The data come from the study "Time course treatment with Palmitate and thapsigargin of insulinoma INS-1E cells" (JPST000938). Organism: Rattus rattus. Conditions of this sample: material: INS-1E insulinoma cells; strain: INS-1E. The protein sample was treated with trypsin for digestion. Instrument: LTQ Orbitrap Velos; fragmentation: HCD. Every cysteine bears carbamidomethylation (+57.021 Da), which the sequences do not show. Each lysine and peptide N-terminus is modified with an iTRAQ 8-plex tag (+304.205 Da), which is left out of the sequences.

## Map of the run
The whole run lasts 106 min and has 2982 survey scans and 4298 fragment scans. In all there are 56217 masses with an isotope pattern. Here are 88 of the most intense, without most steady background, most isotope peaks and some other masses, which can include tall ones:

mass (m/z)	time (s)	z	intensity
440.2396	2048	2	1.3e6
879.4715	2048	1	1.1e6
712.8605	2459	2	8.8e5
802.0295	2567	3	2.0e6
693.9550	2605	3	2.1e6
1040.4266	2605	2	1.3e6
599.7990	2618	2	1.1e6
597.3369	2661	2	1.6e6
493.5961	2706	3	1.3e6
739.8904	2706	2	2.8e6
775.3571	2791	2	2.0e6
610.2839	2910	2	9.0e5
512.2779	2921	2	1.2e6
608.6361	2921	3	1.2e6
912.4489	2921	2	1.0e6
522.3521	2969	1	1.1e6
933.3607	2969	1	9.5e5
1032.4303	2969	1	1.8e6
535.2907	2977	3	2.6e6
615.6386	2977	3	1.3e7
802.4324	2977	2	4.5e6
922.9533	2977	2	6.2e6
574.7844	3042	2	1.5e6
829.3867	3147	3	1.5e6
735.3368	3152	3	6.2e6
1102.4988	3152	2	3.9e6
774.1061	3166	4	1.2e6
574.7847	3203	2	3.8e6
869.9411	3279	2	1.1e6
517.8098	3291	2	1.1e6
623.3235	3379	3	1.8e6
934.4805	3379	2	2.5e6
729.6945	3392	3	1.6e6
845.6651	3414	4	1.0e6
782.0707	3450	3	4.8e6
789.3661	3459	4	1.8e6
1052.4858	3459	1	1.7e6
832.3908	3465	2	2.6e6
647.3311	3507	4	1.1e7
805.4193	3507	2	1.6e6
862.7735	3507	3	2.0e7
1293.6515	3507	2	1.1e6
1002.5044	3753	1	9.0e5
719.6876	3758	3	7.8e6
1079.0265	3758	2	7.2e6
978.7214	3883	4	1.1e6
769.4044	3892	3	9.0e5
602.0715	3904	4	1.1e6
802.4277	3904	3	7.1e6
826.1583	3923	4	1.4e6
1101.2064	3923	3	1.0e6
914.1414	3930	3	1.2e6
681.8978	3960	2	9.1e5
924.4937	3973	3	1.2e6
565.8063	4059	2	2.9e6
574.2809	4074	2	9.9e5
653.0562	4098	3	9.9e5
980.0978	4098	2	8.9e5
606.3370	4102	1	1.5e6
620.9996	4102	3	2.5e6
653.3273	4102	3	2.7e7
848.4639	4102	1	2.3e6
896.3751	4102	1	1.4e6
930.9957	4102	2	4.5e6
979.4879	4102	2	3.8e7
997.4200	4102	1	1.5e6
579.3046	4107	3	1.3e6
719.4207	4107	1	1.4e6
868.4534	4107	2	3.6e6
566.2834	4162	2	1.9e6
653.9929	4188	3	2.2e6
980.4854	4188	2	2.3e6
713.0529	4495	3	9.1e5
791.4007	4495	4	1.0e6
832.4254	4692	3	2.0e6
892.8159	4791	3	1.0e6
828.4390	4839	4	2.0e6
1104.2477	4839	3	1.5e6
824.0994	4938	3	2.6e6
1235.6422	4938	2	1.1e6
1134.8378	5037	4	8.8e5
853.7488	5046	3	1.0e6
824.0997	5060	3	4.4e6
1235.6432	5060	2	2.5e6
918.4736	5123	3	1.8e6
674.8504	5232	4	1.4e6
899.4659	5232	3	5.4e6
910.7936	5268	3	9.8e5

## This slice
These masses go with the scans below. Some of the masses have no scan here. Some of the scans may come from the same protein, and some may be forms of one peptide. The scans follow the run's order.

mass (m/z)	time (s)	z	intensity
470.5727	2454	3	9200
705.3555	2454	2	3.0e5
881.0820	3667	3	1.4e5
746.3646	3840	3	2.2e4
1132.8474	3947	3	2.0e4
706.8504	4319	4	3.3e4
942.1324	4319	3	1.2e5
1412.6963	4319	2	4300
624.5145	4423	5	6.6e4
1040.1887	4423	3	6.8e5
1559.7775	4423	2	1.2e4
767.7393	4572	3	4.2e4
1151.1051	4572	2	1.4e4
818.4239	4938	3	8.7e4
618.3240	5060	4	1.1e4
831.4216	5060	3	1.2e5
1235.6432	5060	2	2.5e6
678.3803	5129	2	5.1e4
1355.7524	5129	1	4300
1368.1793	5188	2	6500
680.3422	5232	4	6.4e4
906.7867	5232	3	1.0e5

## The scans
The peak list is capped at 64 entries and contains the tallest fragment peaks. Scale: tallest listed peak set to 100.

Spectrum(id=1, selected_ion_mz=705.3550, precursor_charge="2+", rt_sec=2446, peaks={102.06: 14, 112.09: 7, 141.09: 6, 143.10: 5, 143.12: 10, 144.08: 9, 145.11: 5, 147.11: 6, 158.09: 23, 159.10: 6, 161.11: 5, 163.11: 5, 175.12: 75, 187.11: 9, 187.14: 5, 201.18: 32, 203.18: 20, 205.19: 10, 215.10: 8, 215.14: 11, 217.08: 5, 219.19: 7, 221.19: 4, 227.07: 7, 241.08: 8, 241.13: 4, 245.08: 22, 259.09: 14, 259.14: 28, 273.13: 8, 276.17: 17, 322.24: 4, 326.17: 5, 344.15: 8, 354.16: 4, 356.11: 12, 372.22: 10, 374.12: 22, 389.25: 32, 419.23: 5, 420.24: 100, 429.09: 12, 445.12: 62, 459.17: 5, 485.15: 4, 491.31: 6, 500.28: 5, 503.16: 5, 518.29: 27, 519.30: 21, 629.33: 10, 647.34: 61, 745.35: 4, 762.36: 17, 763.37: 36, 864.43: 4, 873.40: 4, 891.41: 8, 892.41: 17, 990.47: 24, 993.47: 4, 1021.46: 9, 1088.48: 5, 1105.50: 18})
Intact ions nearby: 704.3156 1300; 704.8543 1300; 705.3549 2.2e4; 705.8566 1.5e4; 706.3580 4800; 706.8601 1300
Candidates, best first:
1. DVEDEELTR - secure
Peak annotations:
| m/z | ion |
|---|---|
| 102.06 | imm E |
| 112.09 | imm R-17 |
| 158.09 | y1-17 |
| 175.12 | y1 |
| 187.14 | internal LT-28 |
| 215.14 | internal LT |
| 217.08 | internal ED-28 |
| 227.07 | internal ED-18 |
| 241.08 | internal EE-18 |
| 245.08 | internal ED |
| 259.09 | internal EE |
| 259.14 | y2-17 |
| 276.17 | y2 |
| 344.15 | internal VED |
| 356.11 | internal EDE-18 |
| 372.22 | y3-17 |
| 374.12 | internal EDE |
| 389.25 | y3 |
| 420.24 | b1 |
| 491.31 | a2 |
| 500.28 | y4-18 |
| 503.16 | internal EDEE |
| 518.29 | y4 |
| 519.30 | b2 |
| 629.33 | y5-18 |
| 647.34 | y5 |
| 762.36 | y6 |
| 763.37 | b4 |
| 864.43 | a5 |
| 873.40 | y7-18 |
| 891.41 | y7 |
| 892.41 | b5 |
| 990.47 | y8 |
| 993.47 | a6 |
| 1021.46 | b6 |

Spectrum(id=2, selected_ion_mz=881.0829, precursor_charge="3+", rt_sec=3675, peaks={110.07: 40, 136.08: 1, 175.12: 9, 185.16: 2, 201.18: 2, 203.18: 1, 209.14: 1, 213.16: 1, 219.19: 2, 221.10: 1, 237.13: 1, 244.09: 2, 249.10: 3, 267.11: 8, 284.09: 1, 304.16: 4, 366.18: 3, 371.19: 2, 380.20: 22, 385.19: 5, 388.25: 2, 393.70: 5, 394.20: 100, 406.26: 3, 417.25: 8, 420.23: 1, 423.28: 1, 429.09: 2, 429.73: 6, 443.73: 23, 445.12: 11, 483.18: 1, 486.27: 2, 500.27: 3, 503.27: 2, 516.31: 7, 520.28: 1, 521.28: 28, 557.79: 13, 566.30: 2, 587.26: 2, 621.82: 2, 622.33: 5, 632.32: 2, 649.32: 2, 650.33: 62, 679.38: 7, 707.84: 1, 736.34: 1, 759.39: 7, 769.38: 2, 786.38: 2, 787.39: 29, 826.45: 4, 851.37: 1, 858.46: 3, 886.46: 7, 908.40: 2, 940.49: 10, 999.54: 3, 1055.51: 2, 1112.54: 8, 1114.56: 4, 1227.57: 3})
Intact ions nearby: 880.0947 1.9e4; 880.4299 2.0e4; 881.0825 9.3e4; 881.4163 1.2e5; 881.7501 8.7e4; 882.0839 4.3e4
Candidates, best first:
1. TDEHVIDQGDDGDNFYVIER - secure
Peak annotations:
| m/z | ion |
|---|---|
| 110.07 | imm H |
| 136.08 | imm Y |
| 175.12 | y1 |
| 185.16 | internal VI-28 |
| 209.14 | internal HV-28 |
| 213.16 | internal VI |
| 237.13 | internal HV |
| 244.09 | internal DQ |
| 249.10 | internal EH-18 |
| 267.11 | internal EH |
| 304.16 | y2 |
| 366.18 | internal EHV |
| 385.19 | b4-18^2+ |
| 394.20 | b4^2+ |
| 406.26 | b1 |
| 417.25 | y3 |
| 443.73 | b5^2+ |
| 500.27 | b6^2+ |
| 503.27 | b2-18 |
| 516.31 | y4 |
| 521.28 | b2 |
| 557.79 | b7^2+ |
| 621.82 | b8^2+ |
| 622.33 | a3 |
| 632.32 | b3-18 |
| 650.33 | b3 |
| 679.38 | y5 |
| 707.84 | b10^2+ |
| 759.39 | a4 |
| 769.38 | b4-18 |
| 787.39 | b4 |
| 826.45 | y6 |
| 851.37 | b13^2+ |
| 858.46 | a5 |
| 886.46 | b5 |
| 908.40 | b14^2+ |
| 940.49 | y7 |
| 999.54 | b6 |
| 1055.51 | y8 |
| 1112.54 | y9 |
| 1114.56 | b7 |
| 1227.57 | y10 |

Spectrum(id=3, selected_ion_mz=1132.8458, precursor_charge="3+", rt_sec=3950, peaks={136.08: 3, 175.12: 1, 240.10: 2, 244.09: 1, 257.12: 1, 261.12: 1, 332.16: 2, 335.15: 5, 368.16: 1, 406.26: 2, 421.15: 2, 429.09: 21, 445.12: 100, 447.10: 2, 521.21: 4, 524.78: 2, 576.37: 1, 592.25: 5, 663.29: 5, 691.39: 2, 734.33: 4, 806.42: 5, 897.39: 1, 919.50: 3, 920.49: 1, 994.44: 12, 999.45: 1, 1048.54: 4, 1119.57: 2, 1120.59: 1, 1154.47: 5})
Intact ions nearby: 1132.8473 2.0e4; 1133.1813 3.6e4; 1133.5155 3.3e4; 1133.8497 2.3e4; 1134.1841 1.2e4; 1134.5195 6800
Candidates, best first:
1. TGLDDLEASSSYSNEQQLCPYAAAGECR - secure
Peak annotations:
| m/z | ion |
|---|---|
| 136.08 | imm Y |
| 175.12 | y1 |
| 332.16 | internal PYA |
| 335.15 | y2 |
| 406.26 | b1 |
| 421.15 | internal CPY |
| 521.21 | y4 |
| 576.37 | b3 |
| 592.25 | y5 |
| 663.29 | y6 |
| 691.39 | b4 |
| 734.33 | y7 |
| 806.42 | b5 |
| 897.39 | y8 |
| 919.50 | b6 |
| 920.49 | b6 M+1 |
| 994.44 | y9 |
| 1048.54 | b7 |
| 1119.57 | b8 |
| 1120.59 | b8 M+1 |
| 1154.47 | y10 |

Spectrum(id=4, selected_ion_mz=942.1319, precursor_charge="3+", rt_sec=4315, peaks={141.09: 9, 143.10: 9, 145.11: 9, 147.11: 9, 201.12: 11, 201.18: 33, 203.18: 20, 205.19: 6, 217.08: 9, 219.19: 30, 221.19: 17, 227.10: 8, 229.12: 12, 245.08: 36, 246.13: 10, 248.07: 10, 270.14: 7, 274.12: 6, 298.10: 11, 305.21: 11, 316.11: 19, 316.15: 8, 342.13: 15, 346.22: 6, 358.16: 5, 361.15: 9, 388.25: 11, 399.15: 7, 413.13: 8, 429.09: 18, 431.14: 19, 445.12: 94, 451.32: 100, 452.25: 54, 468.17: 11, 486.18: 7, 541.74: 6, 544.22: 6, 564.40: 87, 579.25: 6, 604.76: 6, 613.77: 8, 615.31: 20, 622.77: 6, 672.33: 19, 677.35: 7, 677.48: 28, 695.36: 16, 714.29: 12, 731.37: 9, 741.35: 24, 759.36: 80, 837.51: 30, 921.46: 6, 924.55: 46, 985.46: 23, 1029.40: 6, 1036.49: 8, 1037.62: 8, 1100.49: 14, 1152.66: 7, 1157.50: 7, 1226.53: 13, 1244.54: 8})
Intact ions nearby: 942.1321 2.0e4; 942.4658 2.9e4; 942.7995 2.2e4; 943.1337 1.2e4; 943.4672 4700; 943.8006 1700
Candidates, best first:
1. M(ox)YGSPEDGSIDEADLSCILK - secure
Peak annotations:
| m/z | ion |
|---|---|
| 201.12 | internal SI |
| 217.08 | internal ED-28 |
| 227.10 | internal PE |
| 229.12 | internal ID |
| 245.08 | internal ED |
| 246.13 | internal CI-28 |
| 248.07 | internal SC |
| 274.12 | internal CI |
| 298.10 | internal DEA-18 |
| 305.21 | tag ion |
| 316.11 | internal DEA |
| 316.15 | internal SID |
| 342.13 | internal PED |
| 358.16 | internal IDE |
| 361.15 | internal LSC |
| 399.15 | internal PEDG |
| 431.14 | internal DEAD |
| 451.32 | y1 |
| 452.25 | b1 |
| 486.18 | internal PEDGS |
| 564.40 | y2 |
| 615.31 | b2 |
| 672.33 | b3 |
| 677.48 | y3 |
| 695.36 | b4-64 |
| 731.37 | a4 |
| 741.35 | b4-18 |
| 759.36 | b4 |
| 837.51 | y4 |
| 921.46 | b6-64 |
| 924.55 | y5 |
| 985.46 | b6 |
| 1036.49 | b7-64 |
| 1037.62 | y6 |
| 1100.49 | b7 |
| 1152.66 | y7 |
| 1157.50 | b8 |
| 1226.53 | b9-18 |
| 1244.54 | b9 |

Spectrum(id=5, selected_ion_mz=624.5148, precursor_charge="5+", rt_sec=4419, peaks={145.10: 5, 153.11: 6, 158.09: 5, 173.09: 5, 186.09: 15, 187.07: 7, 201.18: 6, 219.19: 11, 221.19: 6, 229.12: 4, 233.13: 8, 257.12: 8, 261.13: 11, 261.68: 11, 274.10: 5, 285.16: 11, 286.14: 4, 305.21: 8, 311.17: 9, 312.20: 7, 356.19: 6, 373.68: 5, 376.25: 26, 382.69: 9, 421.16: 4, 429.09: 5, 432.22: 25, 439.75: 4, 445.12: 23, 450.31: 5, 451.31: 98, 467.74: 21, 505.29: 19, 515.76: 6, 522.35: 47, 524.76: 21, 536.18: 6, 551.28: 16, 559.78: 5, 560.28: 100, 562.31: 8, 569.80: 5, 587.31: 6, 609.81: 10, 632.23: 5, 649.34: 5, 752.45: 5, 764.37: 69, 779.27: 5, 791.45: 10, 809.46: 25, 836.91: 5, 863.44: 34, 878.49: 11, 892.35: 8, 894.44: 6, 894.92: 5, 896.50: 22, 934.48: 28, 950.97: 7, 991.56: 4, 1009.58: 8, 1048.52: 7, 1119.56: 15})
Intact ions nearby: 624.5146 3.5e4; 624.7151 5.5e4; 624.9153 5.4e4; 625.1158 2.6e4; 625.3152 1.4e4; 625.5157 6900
Candidates, best first:
1. AEGSDVANAVLDGADCIM(ox)LSGETAK - secure
Peak annotations:
| m/z | ion |
|---|---|
| 145.10 | internal TA-28 |
| 158.09 | internal AN-28 |
| 173.09 | internal TA |
| 186.09 | internal AN |
| 187.07 | internal EG |
| 229.12 | internal LD |
| 233.13 | internal IM(ox)-28 |
| 257.12 | internal ANA |
| 261.13 | internal IM(ox) |
| 261.68 | y2^2+ |
| 274.10 | internal EGS |
| 285.16 | internal VAN |
| 286.14 | internal DVA |
| 305.21 | tag ion |
| 312.20 | y3^2+ |
| 356.19 | internal VANA |
| 376.25 | b1 |
| 421.16 | internal CIM(ox) |
| 439.75 | y6-18^2+ |
| 451.31 | y1 |
| 505.29 | b2 |
| 522.35 | y2 |
| 536.18 | internal DCIM(ox) |
| 562.31 | b3 |
| 569.80 | y8-18^2+ |
| 649.34 | b4 |
| 752.45 | y4 |
| 764.37 | b5 |
| 791.45 | y5-18 |
| 809.46 | y5 |
| 836.91 | y13^2+ |
| 863.44 | b6 |
| 878.49 | y6-18 |
| 894.44 | y14^2+ |
| 894.92 | y14^2+ M+1 |
| 896.50 | y6 |
| 934.48 | b7 |
| 950.97 | y15^2+ |
| 991.56 | y7-18 |
| 1009.58 | y7 |
| 1048.52 | b8 |
| 1119.56 | b9 |

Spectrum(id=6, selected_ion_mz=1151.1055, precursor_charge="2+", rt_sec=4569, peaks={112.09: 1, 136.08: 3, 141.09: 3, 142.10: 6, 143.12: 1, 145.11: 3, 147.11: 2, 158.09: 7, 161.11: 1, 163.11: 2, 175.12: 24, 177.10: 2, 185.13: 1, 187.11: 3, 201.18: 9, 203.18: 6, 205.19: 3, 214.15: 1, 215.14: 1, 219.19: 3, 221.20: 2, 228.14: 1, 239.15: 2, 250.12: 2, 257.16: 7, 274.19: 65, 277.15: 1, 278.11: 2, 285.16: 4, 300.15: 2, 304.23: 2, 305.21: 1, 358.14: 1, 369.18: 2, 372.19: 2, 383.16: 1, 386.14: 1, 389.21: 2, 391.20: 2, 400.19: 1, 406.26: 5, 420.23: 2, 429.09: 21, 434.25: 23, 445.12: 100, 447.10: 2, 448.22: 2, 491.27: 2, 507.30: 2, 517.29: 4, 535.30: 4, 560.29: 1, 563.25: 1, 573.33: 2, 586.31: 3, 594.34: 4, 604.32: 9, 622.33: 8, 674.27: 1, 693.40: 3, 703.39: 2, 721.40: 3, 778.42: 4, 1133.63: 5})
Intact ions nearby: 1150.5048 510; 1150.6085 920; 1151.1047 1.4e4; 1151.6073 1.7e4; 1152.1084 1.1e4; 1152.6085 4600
Candidates, best first:
1. ETSVGFQN(deam)GLNYIAIDVR - probable
Peak annotations:
| m/z | ion |
|---|---|
| 112.09 | imm R-17 |
| 136.08 | imm Y |
| 158.09 | y1-17 |
| 175.12 | y1 |
| 185.13 | internal IA |
| 187.11 | internal SV |
| 228.14 | internal LN |
| 250.12 | internal NY-28 |
| 257.16 | y2-17 |
| 274.19 | y2 |
| 277.15 | internal YI |
| 278.11 | internal NY |
| 285.16 | internal GLN |
| 300.15 | internal AID |
| 305.21 | tag ion |
| 372.19 | y3-17 |
| 389.21 | y3 |
| 391.20 | internal LNY |
| 400.19 | internal N(deam)GLN |
| 406.26 | a1 |
| 434.25 | b1 |
| 448.22 | internal GLNY |
| 507.30 | a2 |
| 517.29 | b2-18 |
| 535.30 | b2 |
| 573.33 | y5 |
| 594.34 | a3 |
| 604.32 | b3-18 |
| 622.33 | b3 |
| 693.40 | a4 |
| 703.39 | b4-18 |
| 721.40 | b4 |
| 778.42 | b5 |
| 1133.63 | y10 |

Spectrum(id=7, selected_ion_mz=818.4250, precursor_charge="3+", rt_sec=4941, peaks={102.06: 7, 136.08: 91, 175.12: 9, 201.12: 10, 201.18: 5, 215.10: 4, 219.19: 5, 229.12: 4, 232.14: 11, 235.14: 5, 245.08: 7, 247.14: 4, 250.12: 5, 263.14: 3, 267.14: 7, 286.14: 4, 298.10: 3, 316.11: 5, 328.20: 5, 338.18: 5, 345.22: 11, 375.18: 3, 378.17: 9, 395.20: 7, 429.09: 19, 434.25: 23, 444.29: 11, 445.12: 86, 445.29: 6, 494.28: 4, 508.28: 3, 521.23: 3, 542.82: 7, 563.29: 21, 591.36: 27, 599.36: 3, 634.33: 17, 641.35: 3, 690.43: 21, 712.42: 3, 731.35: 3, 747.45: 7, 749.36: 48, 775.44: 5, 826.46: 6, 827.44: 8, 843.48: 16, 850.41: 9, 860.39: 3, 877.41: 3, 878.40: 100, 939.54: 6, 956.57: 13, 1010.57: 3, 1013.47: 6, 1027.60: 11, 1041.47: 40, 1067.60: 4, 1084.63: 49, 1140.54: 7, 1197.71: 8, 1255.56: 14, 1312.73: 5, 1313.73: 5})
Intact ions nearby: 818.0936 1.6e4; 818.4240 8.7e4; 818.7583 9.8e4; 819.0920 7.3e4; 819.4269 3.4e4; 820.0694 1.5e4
Candidates, best first:
1. EEADEYVDIGALN(-nh3)GVFVLGR - favoured
Peak annotations:
| m/z | ion |
|---|---|
| 102.06 | imm E |
| 136.08 | imm Y |
| 175.12 | y1 |
| 201.12 | internal DI-28 |
| 215.10 | internal VD |
| 229.12 | internal DI |
| 232.14 | y2 |
| 235.14 | internal YV-28 |
| 245.08 | internal DE |
| 247.14 | internal VF |
| 263.14 | internal YV |
| 286.14 | internal DIG |
| 298.10 | internal EAD-18 |
| 316.11 | internal EAD |
| 328.20 | y3-17 |
| 345.22 | y3 |
| 378.17 | internal YVD |
| 434.25 | b1 |
| 444.29 | y4 |
| 445.29 | y4 M+1 |
| 563.29 | b2 |
| 591.36 | y5 |
| 634.33 | b3 |
| 690.43 | y6 |
| 731.35 | b4-18 |
| 747.45 | y7 |
| 749.36 | b4 |
| 827.44 | y8-17 |
| 850.41 | a5 |
| 860.39 | b5-18 |
| 878.40 | b5 |
| 1013.47 | a6 |
| 1041.47 | b6 |
| 1140.54 | b7 |
| 1255.56 | b8 |
| 1313.73 | y13 |

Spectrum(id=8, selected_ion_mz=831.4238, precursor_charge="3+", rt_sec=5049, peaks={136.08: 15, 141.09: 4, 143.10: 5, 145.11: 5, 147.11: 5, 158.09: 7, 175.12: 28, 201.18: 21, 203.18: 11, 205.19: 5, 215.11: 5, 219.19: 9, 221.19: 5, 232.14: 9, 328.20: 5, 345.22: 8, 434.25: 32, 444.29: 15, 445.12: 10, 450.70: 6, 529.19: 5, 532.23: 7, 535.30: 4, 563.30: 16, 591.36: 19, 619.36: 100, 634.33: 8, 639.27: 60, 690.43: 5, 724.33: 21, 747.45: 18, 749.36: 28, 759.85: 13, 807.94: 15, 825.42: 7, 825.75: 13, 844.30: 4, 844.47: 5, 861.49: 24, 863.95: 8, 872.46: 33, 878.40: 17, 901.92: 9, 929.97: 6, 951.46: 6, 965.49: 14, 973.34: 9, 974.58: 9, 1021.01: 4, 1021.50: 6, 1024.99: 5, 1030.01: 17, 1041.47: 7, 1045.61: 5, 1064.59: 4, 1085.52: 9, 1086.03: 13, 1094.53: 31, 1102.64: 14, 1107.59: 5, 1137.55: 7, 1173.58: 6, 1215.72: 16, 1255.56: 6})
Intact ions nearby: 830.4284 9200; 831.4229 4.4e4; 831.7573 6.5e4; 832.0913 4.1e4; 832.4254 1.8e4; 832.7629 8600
Candidates, best first: unknown

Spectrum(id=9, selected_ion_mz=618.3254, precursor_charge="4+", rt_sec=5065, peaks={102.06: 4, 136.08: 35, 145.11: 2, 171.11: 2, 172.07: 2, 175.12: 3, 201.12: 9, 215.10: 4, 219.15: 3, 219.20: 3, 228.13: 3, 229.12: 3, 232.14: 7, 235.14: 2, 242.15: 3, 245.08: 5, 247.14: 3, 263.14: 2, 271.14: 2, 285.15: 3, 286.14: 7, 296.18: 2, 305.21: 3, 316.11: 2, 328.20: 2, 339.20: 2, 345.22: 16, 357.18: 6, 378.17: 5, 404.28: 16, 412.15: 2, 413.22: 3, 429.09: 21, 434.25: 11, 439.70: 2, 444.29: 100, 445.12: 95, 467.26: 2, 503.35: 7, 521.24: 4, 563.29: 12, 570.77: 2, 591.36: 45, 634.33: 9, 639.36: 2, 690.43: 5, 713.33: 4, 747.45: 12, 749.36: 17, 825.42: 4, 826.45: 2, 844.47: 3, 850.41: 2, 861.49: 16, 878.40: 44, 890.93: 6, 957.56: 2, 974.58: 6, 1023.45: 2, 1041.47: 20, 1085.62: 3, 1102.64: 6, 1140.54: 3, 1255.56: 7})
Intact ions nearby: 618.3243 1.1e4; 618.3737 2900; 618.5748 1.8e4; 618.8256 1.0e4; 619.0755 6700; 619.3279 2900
Candidates, best first:
1. EEADEYVDIGALNGVFVLGR - secure
Peak annotations:
| m/z | ion |
|---|---|
| 102.06 | imm E |
| 136.08 | imm Y |
| 171.11 | internal IG |
| 172.07 | internal NG |
| 175.12 | y1 |
| 201.12 | internal DI-28 |
| 215.10 | internal VD |
| 219.15 | internal VF-28 |
| 228.13 | internal LN |
| 229.12 | internal DI |
| 232.14 | y2 |
| 235.14 | internal YV-28 |
| 242.15 | internal IGA |
| 245.08 | internal DE |
| 247.14 | internal VF |
| 263.14 | internal YV |
| 271.14 | internal NGV |
| 285.15 | internal LNG |
| 286.14 | internal DIG |
| 296.18 | y5^2+ |
| 305.21 | tag ion |
| 316.11 | internal EAD |
| 328.20 | y3-17 |
| 345.22 | y3 |
| 357.18 | internal DIGA |
| 378.17 | internal YVD |
| 434.25 | b1 |
| 444.29 | y4 |
| 563.29 | b2 |
| 591.36 | y5 |
| 634.33 | b3 |
| 690.43 | y6 |
| 747.45 | y7 |
| 749.36 | b4 |
| 844.47 | y8-17 |
| 850.41 | a5 |
| 861.49 | y8 |
| 878.40 | b5 |
| 974.58 | y9 |
| 1023.45 | b6-18 |
| 1041.47 | b6 |
| 1085.62 | y11-17 |
| 1102.64 | y11 |
| 1140.54 | b7 |
| 1255.56 | b8 |

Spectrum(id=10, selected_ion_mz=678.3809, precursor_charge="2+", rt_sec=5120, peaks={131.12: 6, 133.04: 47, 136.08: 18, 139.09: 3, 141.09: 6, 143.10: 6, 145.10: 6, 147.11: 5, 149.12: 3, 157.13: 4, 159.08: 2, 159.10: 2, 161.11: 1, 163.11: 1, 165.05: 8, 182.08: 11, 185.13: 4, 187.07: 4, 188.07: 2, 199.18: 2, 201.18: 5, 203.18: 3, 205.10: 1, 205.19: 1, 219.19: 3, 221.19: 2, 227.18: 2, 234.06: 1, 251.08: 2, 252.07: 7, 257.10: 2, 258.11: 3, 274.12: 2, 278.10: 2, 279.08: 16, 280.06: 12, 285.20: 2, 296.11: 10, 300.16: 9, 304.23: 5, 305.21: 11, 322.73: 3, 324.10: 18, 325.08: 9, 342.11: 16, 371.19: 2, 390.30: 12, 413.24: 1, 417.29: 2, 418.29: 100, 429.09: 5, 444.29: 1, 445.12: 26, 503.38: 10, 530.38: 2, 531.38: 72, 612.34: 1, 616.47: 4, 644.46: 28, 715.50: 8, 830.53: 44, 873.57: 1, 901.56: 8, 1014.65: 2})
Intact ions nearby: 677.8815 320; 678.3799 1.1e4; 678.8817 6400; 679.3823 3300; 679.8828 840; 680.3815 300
Candidates, best first:
1. LILADALCY - secure
Peak annotations:
| m/z | ion |
|---|---|
| 133.04 | imm C(cam) |
| 136.08 | imm Y |
| 157.13 | internal LA-28 |
| 159.08 | internal AD-28 |
| 182.08 | y1 |
| 185.13 | internal LA |
| 187.07 | internal AD |
| 199.18 | internal IL-28 |
| 227.18 | internal IL |
| 258.11 | internal ADA |
| 274.12 | internal LC |
| 300.16 | internal LAD |
| 305.21 | tag ion |
| 324.10 | y2-18 |
| 342.11 | y2 |
| 371.19 | internal LADA |
| 390.30 | a1 |
| 413.24 | internal ILAD |
| 418.29 | b1 |
| 503.38 | a2 |
| 531.38 | b2 |
| 616.47 | a3 |
| 644.46 | b3 |
| 715.50 | b4 |
| 830.53 | b5 |
| 873.57 | a6 |
| 901.56 | b6 |
| 1014.65 | b7 |

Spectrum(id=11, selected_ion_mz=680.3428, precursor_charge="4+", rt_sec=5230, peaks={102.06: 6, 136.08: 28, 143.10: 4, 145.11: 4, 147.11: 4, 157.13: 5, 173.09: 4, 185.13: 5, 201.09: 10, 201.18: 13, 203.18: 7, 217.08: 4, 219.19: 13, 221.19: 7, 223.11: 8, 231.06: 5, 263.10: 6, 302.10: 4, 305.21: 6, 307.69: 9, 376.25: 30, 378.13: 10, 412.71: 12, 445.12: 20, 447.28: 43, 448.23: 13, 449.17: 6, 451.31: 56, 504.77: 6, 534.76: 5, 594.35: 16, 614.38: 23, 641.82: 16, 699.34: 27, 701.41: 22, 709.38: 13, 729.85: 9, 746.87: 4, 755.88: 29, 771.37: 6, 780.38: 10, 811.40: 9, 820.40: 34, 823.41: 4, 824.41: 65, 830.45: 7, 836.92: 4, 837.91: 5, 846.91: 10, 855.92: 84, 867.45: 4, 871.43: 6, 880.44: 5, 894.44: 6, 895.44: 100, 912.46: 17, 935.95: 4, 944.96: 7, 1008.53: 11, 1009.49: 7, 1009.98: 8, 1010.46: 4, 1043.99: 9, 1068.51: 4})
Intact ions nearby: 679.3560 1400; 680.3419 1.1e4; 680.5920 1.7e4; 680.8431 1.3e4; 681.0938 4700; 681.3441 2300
Candidates, best first:
1. AAFDDAIAELDTLSEESYK and a sodium ion in place of a proton (+21.982 Da), position not fixed by the fragments - probable
Peak annotations:
| m/z | ion |
|---|---|
| 102.06 | imm E |
| 136.08 | imm Y |
| 157.13 | internal AI-28 |
| 173.09 | internal AE-28 |
| 185.13 | internal AI |
| 201.09 | internal AE |
| 217.08 | internal DT |
| 231.06 | internal DD |
| 263.10 | internal FD |
| 302.10 | internal DDA |
| 305.21 | tag ion |
| 307.69 | y2^2+ |
| 376.25 | b1 |
| 378.13 | internal FDD |
| 447.28 | b2 |
| 449.17 | internal AFDD |
| 451.31 | y1 |
| 534.76 | y6^2+ |
| 594.35 | b3 |
| 614.38 | y2 |
| 641.82 | y8^2+ |
| 699.34 | y9^2+ |
| 701.41 | y3 |
| 709.38 | b4 |
| 746.87 | y10-18^2+ |
| 755.88 | y10^2+ |
| 811.40 | y11-18^2+ |
| 820.40 | y11^2+ |
| 824.41 | b5 |
| 830.45 | y4 |
| 846.91 | y12-18^2+ |
| 855.92 | y12^2+ |
| 867.45 | a6 |
| 895.44 | b6 |
| 912.46 | y13^2+ |
| 1008.53 | b7 |
| 1068.51 | y6 |

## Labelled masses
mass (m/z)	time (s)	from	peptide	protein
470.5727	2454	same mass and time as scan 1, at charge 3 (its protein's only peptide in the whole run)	DVEDEELTR	Rbm45 (rests on one peptide)
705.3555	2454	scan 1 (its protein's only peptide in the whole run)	DVEDEELTR	Rbm45 (rests on one peptide)
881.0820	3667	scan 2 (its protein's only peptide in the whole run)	TDEHVIDQGDDGDNFYVIER	Prkar2a (rests on one peptide)
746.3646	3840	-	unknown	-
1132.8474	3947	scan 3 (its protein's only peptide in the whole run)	TGLDDLEASSSYSNEQQLCPYAAAGECR	Mkrn2 (rests on one peptide)
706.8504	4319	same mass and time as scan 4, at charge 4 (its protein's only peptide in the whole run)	M(ox)YGSPEDGSIDEADLSCILK	Lpcat1 (rests on one peptide)
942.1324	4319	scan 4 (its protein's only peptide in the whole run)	M(ox)YGSPEDGSIDEADLSCILK	Lpcat1 (rests on one peptide)
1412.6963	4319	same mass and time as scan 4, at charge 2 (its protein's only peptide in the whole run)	M(ox)YGSPEDGSIDEADLSCILK	Lpcat1 (rests on one peptide)
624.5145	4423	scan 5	AEGSDVANAVLDGADCIM(ox)LSGETAK	Pkm
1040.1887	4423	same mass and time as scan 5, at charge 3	AEGSDVANAVLDGADCIM(ox)LSGETAK	Pkm
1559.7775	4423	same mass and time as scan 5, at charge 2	AEGSDVANAVLDGADCIM(ox)LSGETAK	Pkm
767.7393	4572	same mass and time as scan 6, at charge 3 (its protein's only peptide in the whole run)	ETSVGFQN(deam)GLNYIAIDVR	Irs2 (rests on one peptide)
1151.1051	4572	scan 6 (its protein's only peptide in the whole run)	ETSVGFQN(deam)GLNYIAIDVR	Irs2 (rests on one peptide)
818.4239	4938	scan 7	EEADEYVDIGALN(-nh3)GVFVLGR (uncertain)	Acly, if the peptide is right
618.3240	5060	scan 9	EEADEYVDIGALNGVFVLGR	Acly
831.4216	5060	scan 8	unknown	-
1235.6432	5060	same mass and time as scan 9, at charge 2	EEADEYVDIGALNGVFVLGR	Acly
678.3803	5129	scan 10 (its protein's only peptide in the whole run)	LILADALCY	Lap3 (rests on one peptide)
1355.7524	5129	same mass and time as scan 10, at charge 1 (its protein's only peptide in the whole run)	LILADALCY	Lap3 (rests on one peptide)
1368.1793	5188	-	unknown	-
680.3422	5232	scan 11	AAFDDAIAELDTLSEESYK with a sodium ion in place of a proton (+21.982 Da) (unlocalised)	Ywhae
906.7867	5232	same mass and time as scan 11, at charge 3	AAFDDAIAELDTLSEESYK with a sodium ion in place of a proton (+21.982 Da) (unlocalised)	Ywhae